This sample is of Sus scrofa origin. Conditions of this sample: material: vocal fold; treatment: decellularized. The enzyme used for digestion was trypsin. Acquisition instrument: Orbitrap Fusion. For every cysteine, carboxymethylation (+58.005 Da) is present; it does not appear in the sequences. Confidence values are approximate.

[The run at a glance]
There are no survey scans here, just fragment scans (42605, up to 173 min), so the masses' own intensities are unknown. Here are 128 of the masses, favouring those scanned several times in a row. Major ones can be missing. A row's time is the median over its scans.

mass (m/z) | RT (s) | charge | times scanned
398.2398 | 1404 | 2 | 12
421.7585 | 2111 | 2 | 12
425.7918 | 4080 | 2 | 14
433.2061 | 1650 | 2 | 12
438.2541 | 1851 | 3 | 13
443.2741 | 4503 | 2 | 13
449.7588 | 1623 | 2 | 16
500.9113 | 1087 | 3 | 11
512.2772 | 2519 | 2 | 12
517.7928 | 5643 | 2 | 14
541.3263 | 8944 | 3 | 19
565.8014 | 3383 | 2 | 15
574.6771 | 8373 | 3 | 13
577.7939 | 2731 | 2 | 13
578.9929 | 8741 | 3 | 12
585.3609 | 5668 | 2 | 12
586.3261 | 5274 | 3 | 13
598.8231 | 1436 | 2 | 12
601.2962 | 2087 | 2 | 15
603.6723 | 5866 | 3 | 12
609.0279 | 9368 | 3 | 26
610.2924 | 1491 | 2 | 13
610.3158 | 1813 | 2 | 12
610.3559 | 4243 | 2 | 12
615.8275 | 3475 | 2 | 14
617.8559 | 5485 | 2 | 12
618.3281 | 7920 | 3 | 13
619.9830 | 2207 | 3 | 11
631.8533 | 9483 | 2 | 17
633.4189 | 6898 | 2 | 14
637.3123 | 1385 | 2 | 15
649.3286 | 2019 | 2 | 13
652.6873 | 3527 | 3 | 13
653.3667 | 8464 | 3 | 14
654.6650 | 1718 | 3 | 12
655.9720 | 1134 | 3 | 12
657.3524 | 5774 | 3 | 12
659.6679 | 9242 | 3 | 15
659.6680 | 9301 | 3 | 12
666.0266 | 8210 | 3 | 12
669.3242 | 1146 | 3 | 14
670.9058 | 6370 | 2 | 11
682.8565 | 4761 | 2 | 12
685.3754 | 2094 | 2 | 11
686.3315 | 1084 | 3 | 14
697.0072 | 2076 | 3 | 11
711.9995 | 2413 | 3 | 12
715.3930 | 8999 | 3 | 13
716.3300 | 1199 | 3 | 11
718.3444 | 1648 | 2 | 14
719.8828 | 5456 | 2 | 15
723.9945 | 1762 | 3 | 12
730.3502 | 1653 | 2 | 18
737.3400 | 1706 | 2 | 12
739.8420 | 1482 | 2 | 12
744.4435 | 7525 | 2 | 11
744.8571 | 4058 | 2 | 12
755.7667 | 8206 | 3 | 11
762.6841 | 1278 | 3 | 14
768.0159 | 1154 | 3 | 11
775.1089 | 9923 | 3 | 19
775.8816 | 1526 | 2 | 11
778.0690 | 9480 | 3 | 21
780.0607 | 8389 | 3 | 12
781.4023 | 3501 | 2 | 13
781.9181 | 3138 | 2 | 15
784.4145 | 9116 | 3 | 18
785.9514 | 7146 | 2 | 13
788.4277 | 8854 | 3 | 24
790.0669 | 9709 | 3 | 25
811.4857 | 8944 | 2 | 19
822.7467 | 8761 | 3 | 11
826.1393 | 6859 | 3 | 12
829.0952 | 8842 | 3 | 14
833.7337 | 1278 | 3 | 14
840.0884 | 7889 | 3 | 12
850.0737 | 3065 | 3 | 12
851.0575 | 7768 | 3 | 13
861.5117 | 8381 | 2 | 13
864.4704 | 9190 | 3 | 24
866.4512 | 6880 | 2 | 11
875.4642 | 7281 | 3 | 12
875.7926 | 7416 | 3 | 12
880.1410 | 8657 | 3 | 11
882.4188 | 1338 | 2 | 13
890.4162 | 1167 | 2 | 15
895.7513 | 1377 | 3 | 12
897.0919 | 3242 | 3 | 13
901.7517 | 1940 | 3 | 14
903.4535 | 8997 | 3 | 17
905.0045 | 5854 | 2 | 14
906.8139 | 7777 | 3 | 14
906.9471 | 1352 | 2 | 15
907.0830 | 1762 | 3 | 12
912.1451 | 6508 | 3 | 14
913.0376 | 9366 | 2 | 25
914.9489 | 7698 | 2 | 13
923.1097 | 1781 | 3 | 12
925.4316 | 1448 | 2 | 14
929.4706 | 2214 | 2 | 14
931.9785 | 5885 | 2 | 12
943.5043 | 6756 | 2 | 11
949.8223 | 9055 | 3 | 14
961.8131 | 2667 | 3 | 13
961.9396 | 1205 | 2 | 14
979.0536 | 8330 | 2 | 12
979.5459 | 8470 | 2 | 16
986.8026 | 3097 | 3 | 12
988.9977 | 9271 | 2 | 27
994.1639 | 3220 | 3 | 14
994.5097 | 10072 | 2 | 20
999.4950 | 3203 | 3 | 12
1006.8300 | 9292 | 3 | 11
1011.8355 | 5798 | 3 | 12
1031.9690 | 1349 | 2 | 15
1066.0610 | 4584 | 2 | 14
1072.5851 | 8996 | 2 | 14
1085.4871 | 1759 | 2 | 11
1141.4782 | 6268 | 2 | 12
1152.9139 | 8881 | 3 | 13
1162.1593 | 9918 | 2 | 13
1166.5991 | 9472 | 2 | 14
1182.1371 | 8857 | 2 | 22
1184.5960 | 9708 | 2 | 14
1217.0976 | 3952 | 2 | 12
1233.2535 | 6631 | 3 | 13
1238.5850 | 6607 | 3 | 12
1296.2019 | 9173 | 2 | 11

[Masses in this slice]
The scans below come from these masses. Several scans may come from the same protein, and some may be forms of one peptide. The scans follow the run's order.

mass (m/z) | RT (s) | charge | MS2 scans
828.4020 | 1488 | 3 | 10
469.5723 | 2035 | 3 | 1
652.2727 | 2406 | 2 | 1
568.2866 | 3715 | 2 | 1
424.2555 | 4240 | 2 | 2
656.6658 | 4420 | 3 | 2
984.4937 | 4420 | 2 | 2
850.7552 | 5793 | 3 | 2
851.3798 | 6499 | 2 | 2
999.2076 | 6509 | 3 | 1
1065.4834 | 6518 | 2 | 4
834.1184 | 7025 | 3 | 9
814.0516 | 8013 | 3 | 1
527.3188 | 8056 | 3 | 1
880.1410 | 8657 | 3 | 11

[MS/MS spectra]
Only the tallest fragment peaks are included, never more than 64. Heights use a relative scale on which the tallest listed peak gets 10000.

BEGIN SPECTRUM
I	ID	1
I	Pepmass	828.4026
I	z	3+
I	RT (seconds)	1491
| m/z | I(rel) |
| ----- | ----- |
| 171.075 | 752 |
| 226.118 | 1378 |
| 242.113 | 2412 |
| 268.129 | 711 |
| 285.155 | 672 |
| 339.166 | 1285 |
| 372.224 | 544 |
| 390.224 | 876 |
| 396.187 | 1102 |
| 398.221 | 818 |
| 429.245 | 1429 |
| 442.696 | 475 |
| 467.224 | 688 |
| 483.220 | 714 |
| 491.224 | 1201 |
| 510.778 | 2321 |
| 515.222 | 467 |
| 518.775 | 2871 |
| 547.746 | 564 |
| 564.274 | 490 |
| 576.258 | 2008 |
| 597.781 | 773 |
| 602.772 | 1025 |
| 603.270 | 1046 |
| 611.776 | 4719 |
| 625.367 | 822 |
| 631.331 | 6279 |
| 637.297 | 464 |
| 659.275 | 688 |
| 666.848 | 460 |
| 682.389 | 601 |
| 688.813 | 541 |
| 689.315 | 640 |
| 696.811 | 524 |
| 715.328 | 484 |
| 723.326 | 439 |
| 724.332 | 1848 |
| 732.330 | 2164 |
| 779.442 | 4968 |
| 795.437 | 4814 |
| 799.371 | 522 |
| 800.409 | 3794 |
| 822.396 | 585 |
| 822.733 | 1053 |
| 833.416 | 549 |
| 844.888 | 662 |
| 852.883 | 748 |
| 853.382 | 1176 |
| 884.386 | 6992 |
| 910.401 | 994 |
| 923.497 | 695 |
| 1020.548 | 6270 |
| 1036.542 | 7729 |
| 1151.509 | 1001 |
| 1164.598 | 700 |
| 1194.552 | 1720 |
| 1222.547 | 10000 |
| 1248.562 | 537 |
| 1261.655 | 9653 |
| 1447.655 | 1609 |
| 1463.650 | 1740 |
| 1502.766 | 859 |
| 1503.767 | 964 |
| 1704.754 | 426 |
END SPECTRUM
What it could be: unassigned

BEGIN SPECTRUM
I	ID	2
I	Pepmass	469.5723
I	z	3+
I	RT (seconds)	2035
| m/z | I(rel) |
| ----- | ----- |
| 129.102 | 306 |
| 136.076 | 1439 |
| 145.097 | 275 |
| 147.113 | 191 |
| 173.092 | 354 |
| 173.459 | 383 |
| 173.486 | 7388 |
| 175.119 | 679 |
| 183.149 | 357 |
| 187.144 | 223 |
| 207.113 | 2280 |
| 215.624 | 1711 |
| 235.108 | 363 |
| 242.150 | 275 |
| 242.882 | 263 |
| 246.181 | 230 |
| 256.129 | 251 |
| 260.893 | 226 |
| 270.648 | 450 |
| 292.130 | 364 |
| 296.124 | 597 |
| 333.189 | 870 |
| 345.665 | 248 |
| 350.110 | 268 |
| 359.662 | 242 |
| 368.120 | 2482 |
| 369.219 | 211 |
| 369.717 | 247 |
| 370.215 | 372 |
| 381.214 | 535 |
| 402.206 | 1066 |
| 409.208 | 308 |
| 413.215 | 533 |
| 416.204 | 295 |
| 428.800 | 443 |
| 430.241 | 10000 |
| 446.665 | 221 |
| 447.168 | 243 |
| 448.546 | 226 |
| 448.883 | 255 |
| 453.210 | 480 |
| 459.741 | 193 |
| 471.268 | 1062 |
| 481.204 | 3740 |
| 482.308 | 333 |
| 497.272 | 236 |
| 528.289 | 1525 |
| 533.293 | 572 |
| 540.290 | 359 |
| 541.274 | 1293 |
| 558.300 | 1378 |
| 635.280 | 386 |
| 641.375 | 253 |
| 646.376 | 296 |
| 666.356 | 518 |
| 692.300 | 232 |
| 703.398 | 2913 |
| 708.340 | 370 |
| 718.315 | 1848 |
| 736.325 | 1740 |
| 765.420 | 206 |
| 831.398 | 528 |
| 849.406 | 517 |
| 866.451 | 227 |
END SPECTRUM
What it could be:
  DDHIPGTLQPGTR - 99%
Ions assigned:
175.119: y1
207.113: y4-NH3²⁺
215.624: y4²⁺
242.150: internal LQ
256.129: internal PGT
270.648: y5-H2O²⁺
333.189: y3
350.110: b3-H2O
359.662: b7-H2O²⁺
368.120: b3
413.215: y4-NH3
416.204: b8-H2O²⁺
430.241: y4
453.210: a4
481.204: b4
497.272: internal PGTLQ
540.290: y5-H2O
541.274: y5-NH3
558.300: y5
635.280: b6
718.315: b7-H2O
736.325: b7
831.398: b8-H2O
849.406: b8

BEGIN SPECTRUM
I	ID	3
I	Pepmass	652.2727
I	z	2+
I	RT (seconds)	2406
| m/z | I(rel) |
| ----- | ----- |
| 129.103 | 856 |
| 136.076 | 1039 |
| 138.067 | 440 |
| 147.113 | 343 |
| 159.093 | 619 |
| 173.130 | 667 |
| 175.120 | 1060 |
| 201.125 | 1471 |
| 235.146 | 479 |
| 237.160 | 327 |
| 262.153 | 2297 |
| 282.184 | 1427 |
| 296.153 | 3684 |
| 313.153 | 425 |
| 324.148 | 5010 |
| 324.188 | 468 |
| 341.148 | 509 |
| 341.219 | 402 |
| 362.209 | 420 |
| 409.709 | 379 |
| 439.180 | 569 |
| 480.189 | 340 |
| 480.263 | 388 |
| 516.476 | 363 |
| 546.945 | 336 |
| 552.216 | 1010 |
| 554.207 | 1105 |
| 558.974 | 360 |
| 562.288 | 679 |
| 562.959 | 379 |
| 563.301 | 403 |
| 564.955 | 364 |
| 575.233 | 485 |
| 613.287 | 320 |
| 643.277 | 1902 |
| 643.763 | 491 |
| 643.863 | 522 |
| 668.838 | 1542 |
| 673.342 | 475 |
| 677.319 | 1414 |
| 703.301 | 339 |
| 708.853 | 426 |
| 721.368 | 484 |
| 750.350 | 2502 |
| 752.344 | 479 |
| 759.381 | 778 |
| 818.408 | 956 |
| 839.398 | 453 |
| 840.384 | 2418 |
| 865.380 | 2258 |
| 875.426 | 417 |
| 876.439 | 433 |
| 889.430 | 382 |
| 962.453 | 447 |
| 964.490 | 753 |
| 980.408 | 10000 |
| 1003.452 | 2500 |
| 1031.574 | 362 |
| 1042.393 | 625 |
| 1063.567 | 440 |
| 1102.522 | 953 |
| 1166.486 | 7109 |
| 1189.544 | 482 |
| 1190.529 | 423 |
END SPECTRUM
What it could be:
  HWDDVVCESR - 99%
Ions assigned:
159.093: W immonium
175.120: y1
262.153: y2
296.153: a2
324.148: b2
439.180: b3
552.216: y4
554.207: b4
575.233: y9-NH3²⁺
643.277: precursor-H2O²⁺
643.763: precursor-NH3²⁺
750.350: y6
752.344: b6
865.380: y7
980.408: y8
1042.393: b8
1166.486: y9

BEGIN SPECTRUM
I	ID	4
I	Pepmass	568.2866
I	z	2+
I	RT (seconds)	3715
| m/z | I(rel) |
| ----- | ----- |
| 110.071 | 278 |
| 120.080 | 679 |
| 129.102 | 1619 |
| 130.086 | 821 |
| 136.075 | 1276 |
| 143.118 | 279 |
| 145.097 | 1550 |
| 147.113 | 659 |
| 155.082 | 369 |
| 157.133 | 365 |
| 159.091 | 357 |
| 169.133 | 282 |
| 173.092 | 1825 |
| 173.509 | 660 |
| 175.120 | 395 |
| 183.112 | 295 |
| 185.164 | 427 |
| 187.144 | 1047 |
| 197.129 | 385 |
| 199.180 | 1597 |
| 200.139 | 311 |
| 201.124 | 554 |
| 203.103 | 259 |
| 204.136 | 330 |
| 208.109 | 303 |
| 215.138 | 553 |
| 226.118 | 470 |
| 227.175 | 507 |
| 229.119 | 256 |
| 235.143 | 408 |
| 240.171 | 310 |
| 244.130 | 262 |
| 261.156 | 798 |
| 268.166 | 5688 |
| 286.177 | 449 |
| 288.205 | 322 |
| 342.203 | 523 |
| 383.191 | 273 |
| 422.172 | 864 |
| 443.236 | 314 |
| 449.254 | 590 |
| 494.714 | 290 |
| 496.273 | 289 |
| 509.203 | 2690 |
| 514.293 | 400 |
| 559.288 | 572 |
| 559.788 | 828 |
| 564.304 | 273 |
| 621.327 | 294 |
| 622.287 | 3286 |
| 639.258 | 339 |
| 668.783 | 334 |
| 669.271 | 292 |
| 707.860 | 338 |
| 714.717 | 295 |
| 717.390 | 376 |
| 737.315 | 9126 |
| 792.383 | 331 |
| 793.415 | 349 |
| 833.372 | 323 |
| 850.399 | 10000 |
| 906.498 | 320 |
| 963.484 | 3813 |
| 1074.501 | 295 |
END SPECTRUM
What it could be:
  ATILDLSCNK - 99%
Ions assigned:
129.102: y1-H2O
130.086: y1-NH3
145.097: a2
147.113: y1
155.082: b2-H2O
173.092: b2
183.112: internal LS-H2O
187.144: internal TI-CO
197.129: internal TI-H2O
199.180: internal IL-CO
201.124: internal LS
215.138: internal TI
227.175: internal IL
229.119: internal LD
244.130: y2-NH3
261.156: y2
268.166: b3-H2O
286.177: b3
342.203: internal ILD
422.172: y3
496.273: b5-H2O
509.203: y4
514.293: b5
559.288: precursor-H2O²⁺
622.287: y5
737.315: y6
833.372: y7-NH3
850.399: y7
963.484: y8

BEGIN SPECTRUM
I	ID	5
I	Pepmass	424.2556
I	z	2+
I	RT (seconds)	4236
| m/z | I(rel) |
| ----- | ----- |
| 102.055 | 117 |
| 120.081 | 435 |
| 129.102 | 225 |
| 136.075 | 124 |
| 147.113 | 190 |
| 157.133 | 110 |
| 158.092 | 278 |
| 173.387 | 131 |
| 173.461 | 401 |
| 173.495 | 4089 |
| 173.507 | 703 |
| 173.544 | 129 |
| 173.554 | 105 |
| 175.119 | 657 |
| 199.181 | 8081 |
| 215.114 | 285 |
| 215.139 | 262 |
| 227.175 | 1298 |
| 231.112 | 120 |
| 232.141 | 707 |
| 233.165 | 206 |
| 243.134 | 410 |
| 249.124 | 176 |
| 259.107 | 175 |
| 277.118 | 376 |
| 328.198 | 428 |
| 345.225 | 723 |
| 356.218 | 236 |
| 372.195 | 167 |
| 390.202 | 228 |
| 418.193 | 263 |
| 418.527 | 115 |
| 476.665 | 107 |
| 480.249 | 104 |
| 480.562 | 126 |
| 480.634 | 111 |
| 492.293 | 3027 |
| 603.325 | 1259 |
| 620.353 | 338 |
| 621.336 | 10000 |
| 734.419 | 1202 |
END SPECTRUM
What it could be:
  LIEFLGR - 99%
Ions assigned:
102.055: E immonium
120.081: F immonium
158.092: y1-NH3
175.119: y1
199.181: a2
215.114: y2-NH3
215.139: internal IE-CO
227.175: b2
232.141: y2
243.134: internal IE
249.124: internal EF-CO
259.107: internal EF-H2O
277.118: internal EF
328.198: y3-NH3
345.225: y3
356.218: b3
372.195: internal IEF-H2O
390.202: internal IEF
492.293: y4
603.325: y5-H2O
621.336: y5
734.419: y6

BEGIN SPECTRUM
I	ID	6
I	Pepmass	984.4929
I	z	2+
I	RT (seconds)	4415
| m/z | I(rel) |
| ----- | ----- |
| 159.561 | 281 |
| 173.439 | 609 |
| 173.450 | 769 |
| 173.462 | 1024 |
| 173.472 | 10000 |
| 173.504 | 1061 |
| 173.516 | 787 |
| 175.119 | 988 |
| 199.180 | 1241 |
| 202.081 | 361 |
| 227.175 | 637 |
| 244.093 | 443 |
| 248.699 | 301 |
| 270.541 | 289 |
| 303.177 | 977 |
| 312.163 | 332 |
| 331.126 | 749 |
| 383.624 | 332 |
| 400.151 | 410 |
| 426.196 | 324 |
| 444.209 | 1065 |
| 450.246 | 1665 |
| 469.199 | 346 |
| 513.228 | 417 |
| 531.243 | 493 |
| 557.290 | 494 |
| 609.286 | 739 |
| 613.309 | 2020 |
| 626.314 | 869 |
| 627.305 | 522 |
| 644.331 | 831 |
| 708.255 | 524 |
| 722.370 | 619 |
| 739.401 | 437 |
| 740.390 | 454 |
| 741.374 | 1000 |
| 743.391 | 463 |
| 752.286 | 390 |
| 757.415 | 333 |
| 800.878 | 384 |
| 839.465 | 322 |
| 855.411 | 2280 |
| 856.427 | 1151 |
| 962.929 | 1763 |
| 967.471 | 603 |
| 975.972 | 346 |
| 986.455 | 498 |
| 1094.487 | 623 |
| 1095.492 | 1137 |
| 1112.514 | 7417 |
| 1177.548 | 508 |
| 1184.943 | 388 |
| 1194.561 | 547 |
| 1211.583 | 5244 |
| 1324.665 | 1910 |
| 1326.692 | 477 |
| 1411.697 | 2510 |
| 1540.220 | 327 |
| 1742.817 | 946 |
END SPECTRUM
What it could be:
  ILSNESLVQENQYFQR - 99%
Ions assigned:
175.119: y1
199.180: a2
202.081: internal SN
227.175: b2
244.093: internal NE
303.177: y2
331.126: internal SNE
444.209: internal LSNE
450.246: y3
557.290: b5
613.309: y4
626.314: b6-H2O
627.305: b6-NH3
644.331: b6
739.401: b7-H2O
740.390: b7-NH3
741.374: y5
757.415: b7
855.411: y6
1095.492: y8-NH3
1112.514: y8
1194.561: y9-NH3
1211.583: y9
1324.665: y10
1411.697: y11

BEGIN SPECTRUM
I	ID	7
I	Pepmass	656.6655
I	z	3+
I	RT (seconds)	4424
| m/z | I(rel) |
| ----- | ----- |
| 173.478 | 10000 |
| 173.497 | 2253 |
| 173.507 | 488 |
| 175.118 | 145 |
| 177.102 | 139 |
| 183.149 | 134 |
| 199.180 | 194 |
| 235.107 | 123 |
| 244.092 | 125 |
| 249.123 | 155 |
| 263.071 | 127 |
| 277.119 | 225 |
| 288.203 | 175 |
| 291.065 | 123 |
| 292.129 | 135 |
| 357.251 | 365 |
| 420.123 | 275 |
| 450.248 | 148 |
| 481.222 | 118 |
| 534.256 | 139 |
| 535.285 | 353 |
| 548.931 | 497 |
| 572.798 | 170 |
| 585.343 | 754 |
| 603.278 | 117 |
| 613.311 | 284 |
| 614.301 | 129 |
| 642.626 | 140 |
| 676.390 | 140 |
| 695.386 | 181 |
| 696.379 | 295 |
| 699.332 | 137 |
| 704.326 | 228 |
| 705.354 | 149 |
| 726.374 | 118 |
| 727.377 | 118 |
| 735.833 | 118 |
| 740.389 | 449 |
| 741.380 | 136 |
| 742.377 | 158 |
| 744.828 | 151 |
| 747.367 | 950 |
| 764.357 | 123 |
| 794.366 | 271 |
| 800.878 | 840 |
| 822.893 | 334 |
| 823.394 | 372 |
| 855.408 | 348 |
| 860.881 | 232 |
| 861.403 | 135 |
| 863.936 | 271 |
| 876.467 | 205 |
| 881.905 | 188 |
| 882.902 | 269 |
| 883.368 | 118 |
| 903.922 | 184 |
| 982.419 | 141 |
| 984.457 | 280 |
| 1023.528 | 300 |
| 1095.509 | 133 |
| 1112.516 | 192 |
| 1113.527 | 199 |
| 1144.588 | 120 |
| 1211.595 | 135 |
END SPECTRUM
The same neutral mass as scan 6, at another charge and at about the same time. Recurring here: scan 6's y1, y3, y4, y5, y6, y8 and y9.
What it could be:
  ILSNESLVQENQYFQR - 90%
Ions assigned:
175.118: y1
199.180: a2
450.248: y3
613.311: y4
740.389: b7-NH3
741.380: y5
855.408: y6
984.457: y7
1112.516: y8
1113.527: y8+i
1211.595: y9

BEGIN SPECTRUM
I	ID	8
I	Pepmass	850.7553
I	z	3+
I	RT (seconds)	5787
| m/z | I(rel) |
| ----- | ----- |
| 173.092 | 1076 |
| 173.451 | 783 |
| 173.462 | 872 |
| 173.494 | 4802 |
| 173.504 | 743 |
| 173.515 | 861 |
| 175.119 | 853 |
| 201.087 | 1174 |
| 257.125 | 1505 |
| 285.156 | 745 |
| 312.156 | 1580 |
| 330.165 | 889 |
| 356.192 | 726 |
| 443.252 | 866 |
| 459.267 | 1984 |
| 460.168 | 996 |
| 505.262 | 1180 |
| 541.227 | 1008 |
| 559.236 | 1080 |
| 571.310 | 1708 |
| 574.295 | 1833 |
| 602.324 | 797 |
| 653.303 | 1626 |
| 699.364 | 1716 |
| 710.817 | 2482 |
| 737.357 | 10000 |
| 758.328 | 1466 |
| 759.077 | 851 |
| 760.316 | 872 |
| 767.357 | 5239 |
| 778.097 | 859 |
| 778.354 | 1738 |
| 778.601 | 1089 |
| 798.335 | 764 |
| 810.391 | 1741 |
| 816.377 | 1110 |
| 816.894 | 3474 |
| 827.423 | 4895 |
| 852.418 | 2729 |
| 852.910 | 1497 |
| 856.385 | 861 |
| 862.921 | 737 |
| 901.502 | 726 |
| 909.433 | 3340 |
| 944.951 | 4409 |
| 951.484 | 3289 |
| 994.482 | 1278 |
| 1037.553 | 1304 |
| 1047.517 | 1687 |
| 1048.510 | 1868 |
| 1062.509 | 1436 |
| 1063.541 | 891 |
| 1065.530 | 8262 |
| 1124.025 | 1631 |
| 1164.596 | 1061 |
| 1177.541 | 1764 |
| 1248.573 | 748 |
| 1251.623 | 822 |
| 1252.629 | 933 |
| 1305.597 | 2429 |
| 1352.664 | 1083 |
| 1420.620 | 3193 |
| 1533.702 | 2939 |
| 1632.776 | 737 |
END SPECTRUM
What it could be:
  VTELQQQPLCTSVNTIYDNAVR - 99%
Ions assigned:
175.119: y1
285.156: internal NAV
312.156: b3-H2O
330.165: b3
443.252: b4
459.267: y4
571.310: b5
574.295: y5
699.364: b6
737.357: y6
810.391: b7-NH3
827.423: b7
951.484: y8
1037.553: b9
1047.517: y9-H2O
1048.510: y9-NH3
1065.530: y9
1164.596: y10
1251.623: y11
1252.629: y11+i
1352.664: y12

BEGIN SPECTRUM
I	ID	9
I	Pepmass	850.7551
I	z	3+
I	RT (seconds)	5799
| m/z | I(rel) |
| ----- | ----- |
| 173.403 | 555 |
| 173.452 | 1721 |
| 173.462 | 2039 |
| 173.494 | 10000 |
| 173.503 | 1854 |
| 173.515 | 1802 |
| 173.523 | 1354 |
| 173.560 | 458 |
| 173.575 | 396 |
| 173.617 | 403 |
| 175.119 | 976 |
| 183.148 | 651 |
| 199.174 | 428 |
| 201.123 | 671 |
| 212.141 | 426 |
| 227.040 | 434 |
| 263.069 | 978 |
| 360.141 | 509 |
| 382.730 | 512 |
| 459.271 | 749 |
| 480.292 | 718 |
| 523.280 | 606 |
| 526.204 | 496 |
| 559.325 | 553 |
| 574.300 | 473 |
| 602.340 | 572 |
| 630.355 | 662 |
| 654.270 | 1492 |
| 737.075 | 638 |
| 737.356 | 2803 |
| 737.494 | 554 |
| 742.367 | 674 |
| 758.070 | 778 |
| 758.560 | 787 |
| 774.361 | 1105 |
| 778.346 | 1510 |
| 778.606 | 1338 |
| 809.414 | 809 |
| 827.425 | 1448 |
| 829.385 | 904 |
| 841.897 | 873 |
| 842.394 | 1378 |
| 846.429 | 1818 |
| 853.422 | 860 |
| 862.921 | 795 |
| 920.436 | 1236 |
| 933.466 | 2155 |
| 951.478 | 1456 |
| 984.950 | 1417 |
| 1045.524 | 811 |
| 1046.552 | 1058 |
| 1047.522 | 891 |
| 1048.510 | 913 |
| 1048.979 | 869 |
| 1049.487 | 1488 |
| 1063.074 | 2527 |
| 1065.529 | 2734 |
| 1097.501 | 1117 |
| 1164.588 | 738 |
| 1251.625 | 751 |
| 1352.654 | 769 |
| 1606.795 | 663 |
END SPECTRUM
The same precursor as scan 8 and at about the same time. Recurring here: that scan's y4, y5, y6, y8, y9, y10, y11 and y12.
What it could be:
  VTELQQQPLCTSVNTIYDNAVR - 99%
Ions assigned:
175.119: y1
201.123: b2
459.271: y4
574.300: y5
737.356: y6
809.414: b7-H2O
827.425: b7
853.422: y15-H2O²⁺
933.466: y8-H2O
951.478: y8
1047.522: y9-H2O
1048.510: y9-NH3
1065.529: y9
1164.588: y10
1251.625: y11
1352.654: y12

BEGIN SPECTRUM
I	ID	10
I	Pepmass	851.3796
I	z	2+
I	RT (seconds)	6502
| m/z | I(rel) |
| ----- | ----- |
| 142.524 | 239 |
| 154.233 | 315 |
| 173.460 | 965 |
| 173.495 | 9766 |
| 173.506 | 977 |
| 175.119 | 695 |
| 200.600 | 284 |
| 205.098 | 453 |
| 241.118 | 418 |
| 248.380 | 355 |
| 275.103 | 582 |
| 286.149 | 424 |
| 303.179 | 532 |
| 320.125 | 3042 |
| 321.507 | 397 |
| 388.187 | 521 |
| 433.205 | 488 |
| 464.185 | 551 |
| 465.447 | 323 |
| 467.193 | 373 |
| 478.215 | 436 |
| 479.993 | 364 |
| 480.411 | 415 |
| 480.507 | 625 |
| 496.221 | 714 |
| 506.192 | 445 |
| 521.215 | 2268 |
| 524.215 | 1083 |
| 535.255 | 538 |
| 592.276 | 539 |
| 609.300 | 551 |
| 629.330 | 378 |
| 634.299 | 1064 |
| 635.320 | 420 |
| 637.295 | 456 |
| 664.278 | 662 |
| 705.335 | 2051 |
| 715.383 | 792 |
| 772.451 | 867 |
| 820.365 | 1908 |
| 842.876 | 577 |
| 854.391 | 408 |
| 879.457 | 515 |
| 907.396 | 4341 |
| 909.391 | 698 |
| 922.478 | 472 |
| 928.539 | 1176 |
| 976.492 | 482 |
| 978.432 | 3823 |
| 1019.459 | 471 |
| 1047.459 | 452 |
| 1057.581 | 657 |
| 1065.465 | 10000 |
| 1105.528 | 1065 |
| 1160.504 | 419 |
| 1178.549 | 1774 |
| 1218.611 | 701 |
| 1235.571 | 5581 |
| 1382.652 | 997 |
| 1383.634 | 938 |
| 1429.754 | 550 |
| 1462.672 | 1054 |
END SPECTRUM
What it could be:
  DGFFGLSASDALGCQR - 99%
Ions assigned:
175.119: y1
205.098: internal GF
286.149: y2-NH3
303.179: y2
320.125: b3
467.193: b4
496.221: a5
521.215: y4
524.215: b5
609.300: a6
634.299: y5
637.295: b6
705.335: y6
820.365: y7
842.876: precursor-NH3²⁺
907.396: y8
978.432: y9
1047.459: y10-H2O
1065.465: y10
1178.549: y11
1235.571: y12

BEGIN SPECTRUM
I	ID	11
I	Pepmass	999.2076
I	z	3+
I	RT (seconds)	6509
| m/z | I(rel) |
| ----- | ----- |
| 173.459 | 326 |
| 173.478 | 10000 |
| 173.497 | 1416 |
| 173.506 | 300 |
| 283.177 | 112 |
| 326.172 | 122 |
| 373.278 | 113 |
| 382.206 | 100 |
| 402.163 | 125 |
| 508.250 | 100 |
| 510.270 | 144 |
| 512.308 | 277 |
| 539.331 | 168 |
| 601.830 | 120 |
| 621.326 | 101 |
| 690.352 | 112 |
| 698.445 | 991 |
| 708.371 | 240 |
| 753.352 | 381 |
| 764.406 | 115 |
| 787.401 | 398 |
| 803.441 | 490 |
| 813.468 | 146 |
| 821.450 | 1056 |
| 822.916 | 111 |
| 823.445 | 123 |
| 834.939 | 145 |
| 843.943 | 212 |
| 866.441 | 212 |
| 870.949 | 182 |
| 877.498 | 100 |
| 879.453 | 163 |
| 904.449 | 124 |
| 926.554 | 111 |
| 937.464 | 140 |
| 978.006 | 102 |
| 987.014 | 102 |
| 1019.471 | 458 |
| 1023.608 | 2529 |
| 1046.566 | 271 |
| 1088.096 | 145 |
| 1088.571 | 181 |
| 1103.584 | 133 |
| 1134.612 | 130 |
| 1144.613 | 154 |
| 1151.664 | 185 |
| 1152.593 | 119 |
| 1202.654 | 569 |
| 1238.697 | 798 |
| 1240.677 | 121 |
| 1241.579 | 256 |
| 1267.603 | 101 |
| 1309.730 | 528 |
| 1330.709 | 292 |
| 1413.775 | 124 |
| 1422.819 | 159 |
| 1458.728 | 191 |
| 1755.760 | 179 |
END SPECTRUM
What it could be:
  LQEHLSLPQGVQQDIASQPLDPEVLLK - 99%
Ions assigned:
326.172: internal PLD
373.278: y3
382.206: internal PQGV
508.250: b4
510.270: internal PQGVQ
512.308: y9²⁺
601.830: b11²⁺
690.352: b6-H2O
698.445: y6
708.371: b6
787.401: b14²⁺
803.441: b7-H2O
813.468: y7
821.450: b7
834.939: b15-H2O²⁺
843.943: b15²⁺
870.949: b16-NH3²⁺
879.453: b16²⁺
926.554: y8
978.006: b18-H2O²⁺
987.014: b18²⁺
1023.608: y9
1046.566: b9
1088.096: y20²⁺
1103.584: b10
1151.664: y10
1202.654: b11
1238.697: y11
1309.730: y12
1330.709: b12
1422.819: y13
Probable second peptide in the scan: SGDAAIVDMVPGKPMCVESFSDYPPLGR, 3+, precursor 999.47. Ions: b5 402.163, y5 539.331, y8 904.449, y15 1755.760

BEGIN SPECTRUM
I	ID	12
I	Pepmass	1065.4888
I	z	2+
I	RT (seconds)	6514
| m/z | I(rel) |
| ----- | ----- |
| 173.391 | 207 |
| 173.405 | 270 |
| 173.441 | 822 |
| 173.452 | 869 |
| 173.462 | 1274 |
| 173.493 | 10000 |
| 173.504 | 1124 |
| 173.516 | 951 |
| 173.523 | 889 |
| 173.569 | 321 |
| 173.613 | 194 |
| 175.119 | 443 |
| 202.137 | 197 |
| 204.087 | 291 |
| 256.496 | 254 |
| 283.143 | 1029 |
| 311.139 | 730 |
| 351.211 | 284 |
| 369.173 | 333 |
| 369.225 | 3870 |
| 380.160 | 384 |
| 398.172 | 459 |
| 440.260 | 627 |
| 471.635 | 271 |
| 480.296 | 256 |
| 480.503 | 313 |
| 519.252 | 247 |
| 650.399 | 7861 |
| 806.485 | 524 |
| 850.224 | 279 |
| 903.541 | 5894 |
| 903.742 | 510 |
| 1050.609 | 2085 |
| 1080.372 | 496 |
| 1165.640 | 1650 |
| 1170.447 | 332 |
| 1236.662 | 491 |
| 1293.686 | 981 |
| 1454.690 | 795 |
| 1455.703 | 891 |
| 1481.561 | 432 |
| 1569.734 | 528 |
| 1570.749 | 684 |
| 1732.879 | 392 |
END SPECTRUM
What it could be:
  YFSYDCGADFPGVPLAPPR - 99%
Ions assigned:
175.119: y1
283.143: a2
311.139: b2
351.211: y3-H2O
369.225: y3
380.160: b3-H2O
398.172: b3
440.260: y4
650.399: y6
806.485: y8
903.541: y9
1050.609: y10
1080.372: b9
1165.640: y11
1236.662: y12
1293.686: y13
1454.690: y14
1455.703: y14+i
1569.734: y15
1570.749: y15+i

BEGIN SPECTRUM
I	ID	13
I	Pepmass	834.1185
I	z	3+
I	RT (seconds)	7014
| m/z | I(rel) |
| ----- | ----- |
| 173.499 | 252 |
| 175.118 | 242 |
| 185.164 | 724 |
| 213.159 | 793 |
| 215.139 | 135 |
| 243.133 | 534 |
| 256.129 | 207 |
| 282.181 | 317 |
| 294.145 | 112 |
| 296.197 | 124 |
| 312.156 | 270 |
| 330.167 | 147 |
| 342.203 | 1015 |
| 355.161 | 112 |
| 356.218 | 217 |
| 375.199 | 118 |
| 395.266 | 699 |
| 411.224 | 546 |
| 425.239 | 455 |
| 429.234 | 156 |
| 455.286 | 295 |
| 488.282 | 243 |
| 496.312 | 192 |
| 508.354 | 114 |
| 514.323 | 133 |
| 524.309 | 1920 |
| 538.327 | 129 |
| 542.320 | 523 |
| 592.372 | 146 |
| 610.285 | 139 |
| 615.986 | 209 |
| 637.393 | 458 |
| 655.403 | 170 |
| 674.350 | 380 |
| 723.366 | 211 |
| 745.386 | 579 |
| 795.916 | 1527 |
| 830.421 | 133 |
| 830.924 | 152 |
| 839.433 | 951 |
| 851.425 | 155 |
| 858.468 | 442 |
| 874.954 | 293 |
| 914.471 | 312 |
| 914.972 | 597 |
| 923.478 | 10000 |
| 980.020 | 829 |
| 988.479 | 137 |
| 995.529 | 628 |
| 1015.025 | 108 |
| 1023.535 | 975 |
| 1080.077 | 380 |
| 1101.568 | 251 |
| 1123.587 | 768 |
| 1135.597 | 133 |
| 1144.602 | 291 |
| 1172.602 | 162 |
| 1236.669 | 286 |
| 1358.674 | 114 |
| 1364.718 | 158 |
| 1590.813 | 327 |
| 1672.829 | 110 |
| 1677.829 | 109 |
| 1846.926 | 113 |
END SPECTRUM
What it could be:
  VLELSIPASPEQIQHLAGEIAER - 99%
Ions assigned:
175.118: y1
185.164: a2
213.159: b2
215.139: internal LE-CO
243.133: internal LE
256.129: internal PAS
282.181: internal IPA
312.156: internal ELS-H2O
330.167: internal ELS
342.203: b3
355.161: internal PEQ
356.218: internal LEL
375.199: y3
455.286: b4
488.282: y4
514.323: a5
524.309: b5-H2O
542.320: b5
610.285: internal PASPEQ
637.393: b6-H2O
655.403: b6
674.350: y6
745.386: y7
795.916: y14²⁺
830.421: y15-H2O²⁺
830.924: y15-NH3²⁺
839.433: y15²⁺
858.468: y8
874.954: y16²⁺
914.471: y17-H2O²⁺
914.972: y17-NH3²⁺
923.478: y17²⁺
980.020: y18²⁺
995.529: y9
1015.025: y19-NH3²⁺
1023.535: y19²⁺
1080.077: y20²⁺
1123.587: y10
1135.597: y21-H2O²⁺
1144.602: y21²⁺
1236.669: y11
1364.718: y12
1590.813: y14

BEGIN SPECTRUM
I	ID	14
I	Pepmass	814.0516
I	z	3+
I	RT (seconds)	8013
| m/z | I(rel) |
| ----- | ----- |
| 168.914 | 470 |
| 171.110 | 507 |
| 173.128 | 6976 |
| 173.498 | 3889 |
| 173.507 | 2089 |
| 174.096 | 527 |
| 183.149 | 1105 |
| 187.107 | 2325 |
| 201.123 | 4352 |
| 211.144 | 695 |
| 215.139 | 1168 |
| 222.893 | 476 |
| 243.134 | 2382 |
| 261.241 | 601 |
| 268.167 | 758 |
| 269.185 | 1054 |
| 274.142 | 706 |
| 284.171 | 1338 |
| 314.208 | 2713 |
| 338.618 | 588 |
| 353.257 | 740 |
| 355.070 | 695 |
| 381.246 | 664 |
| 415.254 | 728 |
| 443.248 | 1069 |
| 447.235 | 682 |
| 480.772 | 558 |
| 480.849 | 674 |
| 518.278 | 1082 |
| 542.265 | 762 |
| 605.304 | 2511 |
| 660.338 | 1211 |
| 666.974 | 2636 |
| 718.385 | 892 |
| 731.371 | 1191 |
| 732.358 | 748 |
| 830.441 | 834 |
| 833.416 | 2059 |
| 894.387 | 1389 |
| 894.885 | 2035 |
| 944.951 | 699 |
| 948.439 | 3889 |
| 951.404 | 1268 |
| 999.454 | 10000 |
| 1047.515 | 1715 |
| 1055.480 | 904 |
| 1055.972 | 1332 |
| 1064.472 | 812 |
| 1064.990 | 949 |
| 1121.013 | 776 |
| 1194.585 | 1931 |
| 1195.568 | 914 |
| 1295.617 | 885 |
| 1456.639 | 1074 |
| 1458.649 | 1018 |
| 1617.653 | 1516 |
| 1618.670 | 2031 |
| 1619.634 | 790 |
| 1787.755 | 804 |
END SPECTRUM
What it could be:
  SLLEPLGLCCTFVDDISAYHK - 99%
Ions assigned:
173.128: a2
183.149: internal PL-CO
201.123: b2
211.144: internal PL
215.139: internal LE-CO
243.134: internal LE
268.167: internal PLG
284.171: y2
314.208: b3
415.254: a4
443.248: b4
447.235: y3
518.278: y4
542.265: internal PLGLC
605.304: y5
718.385: y6
833.416: y7
894.387: y15²⁺
894.885: y15²⁺+i
948.439: y8
999.454: y17²⁺
1047.515: y9
1194.585: y10
1295.617: y11
1456.639: y12
1617.653: y13
1618.670: y13+i
1787.755: y15

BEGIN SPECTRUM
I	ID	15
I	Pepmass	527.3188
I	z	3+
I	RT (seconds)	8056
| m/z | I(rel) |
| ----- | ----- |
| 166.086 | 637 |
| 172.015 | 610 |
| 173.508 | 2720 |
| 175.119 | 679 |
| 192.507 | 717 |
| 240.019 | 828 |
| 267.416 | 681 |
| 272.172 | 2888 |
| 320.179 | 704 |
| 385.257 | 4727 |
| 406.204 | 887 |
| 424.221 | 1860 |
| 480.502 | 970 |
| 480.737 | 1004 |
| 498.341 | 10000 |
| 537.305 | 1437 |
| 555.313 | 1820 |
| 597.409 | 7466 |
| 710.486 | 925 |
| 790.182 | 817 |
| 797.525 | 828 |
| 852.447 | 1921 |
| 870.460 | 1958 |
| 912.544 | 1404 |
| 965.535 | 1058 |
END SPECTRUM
What it could be:
  SGPSLLIDSLVLLPR - 99%
Ions assigned:
175.119: y1
272.172: y2
385.257: y3
424.221: b5-H2O
498.341: y4
537.305: b6-H2O
555.313: b6
597.409: y5
710.486: y6
797.525: y7
852.447: b9-H2O
870.460: b9
912.544: y8
965.535: b10-H2O

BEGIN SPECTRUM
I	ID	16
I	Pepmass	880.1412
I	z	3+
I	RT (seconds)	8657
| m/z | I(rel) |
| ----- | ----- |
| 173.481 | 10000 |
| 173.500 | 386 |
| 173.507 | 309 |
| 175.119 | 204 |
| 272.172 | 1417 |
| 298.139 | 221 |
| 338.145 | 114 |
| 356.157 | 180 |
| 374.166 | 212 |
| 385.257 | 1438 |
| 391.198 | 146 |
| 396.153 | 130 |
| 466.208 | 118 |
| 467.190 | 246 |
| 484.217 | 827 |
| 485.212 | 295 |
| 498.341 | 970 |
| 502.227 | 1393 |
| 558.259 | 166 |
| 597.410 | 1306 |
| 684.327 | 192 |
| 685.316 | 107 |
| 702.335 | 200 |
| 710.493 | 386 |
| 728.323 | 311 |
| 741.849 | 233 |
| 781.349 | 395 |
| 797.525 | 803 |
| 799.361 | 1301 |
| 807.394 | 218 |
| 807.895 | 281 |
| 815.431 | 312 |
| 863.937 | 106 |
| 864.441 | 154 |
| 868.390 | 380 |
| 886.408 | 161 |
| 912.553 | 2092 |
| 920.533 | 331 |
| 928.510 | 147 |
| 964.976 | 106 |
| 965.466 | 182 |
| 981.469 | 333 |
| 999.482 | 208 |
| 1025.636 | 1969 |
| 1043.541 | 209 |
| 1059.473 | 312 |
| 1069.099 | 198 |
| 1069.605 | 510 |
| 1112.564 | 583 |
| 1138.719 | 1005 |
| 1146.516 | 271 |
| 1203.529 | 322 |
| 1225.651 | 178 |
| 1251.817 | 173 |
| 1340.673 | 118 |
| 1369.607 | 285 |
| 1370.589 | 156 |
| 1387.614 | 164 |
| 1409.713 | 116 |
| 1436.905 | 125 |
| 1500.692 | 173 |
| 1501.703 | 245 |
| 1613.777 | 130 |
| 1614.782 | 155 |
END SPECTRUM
Relative to scan 15, the neutral mass is about 1058.47 Da heavier. The peaks in common include scan 15's y1, y2, y3, y4, y5, y6, y7 and y8. Moved by the same mass: scan 15's b6 to 1613.777 (b17 here).
What it could be:
  TGGSAQPEAPYSGPSLLIDSLVLLPR - 99%
Ions assigned:
175.119: y1
272.172: y2
298.139: internal PEA
356.157: b5-H2O
374.166: b5
385.257: y3
484.217: b6-H2O
498.341: y4
502.227: b6
558.259: internal PEAPY
597.410: y5
710.493: y6
728.323: b8
781.349: b9-H2O
797.525: y7
799.361: b9
912.553: y8
920.533: y17²⁺
1025.636: y9
1059.473: b11
1069.099: y20²⁺
1138.719: y10
1146.516: b12
1203.529: b13
1251.817: y11
1369.607: b15-H2O
1370.589: b15-NH3
1387.614: b15
1500.692: b16
1501.703: b16+i
1613.777: b17
1614.782: b17+i

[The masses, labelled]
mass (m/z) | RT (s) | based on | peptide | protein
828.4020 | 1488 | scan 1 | unknown | -
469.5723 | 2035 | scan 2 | DDHIPGTLQPGTR | LAMB2
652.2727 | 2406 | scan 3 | HWDDVVCESR | LAMB2
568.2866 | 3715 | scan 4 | ATILDLSCNK | Leucine-rich repeat-containing protein 59 (A0A4X1U0J7)
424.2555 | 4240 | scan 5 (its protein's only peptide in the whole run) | LIEFLGR | SULT1E1 (rests on one peptide)
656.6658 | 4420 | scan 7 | ILSNESLVQENQYFQR | Protein-arginine deiminase (A0A8D1EJ03)
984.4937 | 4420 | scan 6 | ILSNESLVQENQYFQR | Protein-arginine deiminase (A0A8D1EJ03)
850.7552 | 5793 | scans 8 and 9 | VTELQQQPLCTSVNTIYDNAVR | Leucine-rich repeat-containing protein 59 (A0A4X1U0J7)
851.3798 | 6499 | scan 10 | DGFFGLSASDALGCQR | LAMB2
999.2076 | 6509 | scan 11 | LQEHLSLPQGVQQDIASQPLDPEVLLK | Bcl-2 Bcl-2 homology region 1-3 domain-containing protein (A0A8D0NLX7)
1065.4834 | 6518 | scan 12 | YFSYDCGADFPGVPLAPPR | LAMB2
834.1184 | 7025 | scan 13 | VLELSIPASPEQIQHLAGEIAER | LAMB2
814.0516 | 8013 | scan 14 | SLLEPLGLCCTFVDDISAYHK | Protein-arginine deiminase (A0A8D1EJ03)
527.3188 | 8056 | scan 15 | SGPSLLIDSLVLLPR | LAMB2
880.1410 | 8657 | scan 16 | TGGSAQPEAPYSGPSLLIDSLVLLPR | LAMB2

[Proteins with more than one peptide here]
- Scans 2, 3, 10, 12, 13, 15 and 16: 7 peptides of Laminin subunit beta-2 (LAMB2, A0A8D0Q8X1). These scans cover residues 260-288, 537-552, 744-756, 781-806 and 1628-1650 of its 1886 residues.
- Scans 4, 8 and 9: 2 peptides of Leucine-rich repeat-containing protein 59 (A0A4X1U0J7). These scans cover residues 39-48 and 262-283 of its 301 residues.
- Scans 6, 7 and 14: 2 peptides of Protein-arginine deiminase (A0A8D1EJ03). These scans cover residues 556-571 and 645-665 of its 690 residues.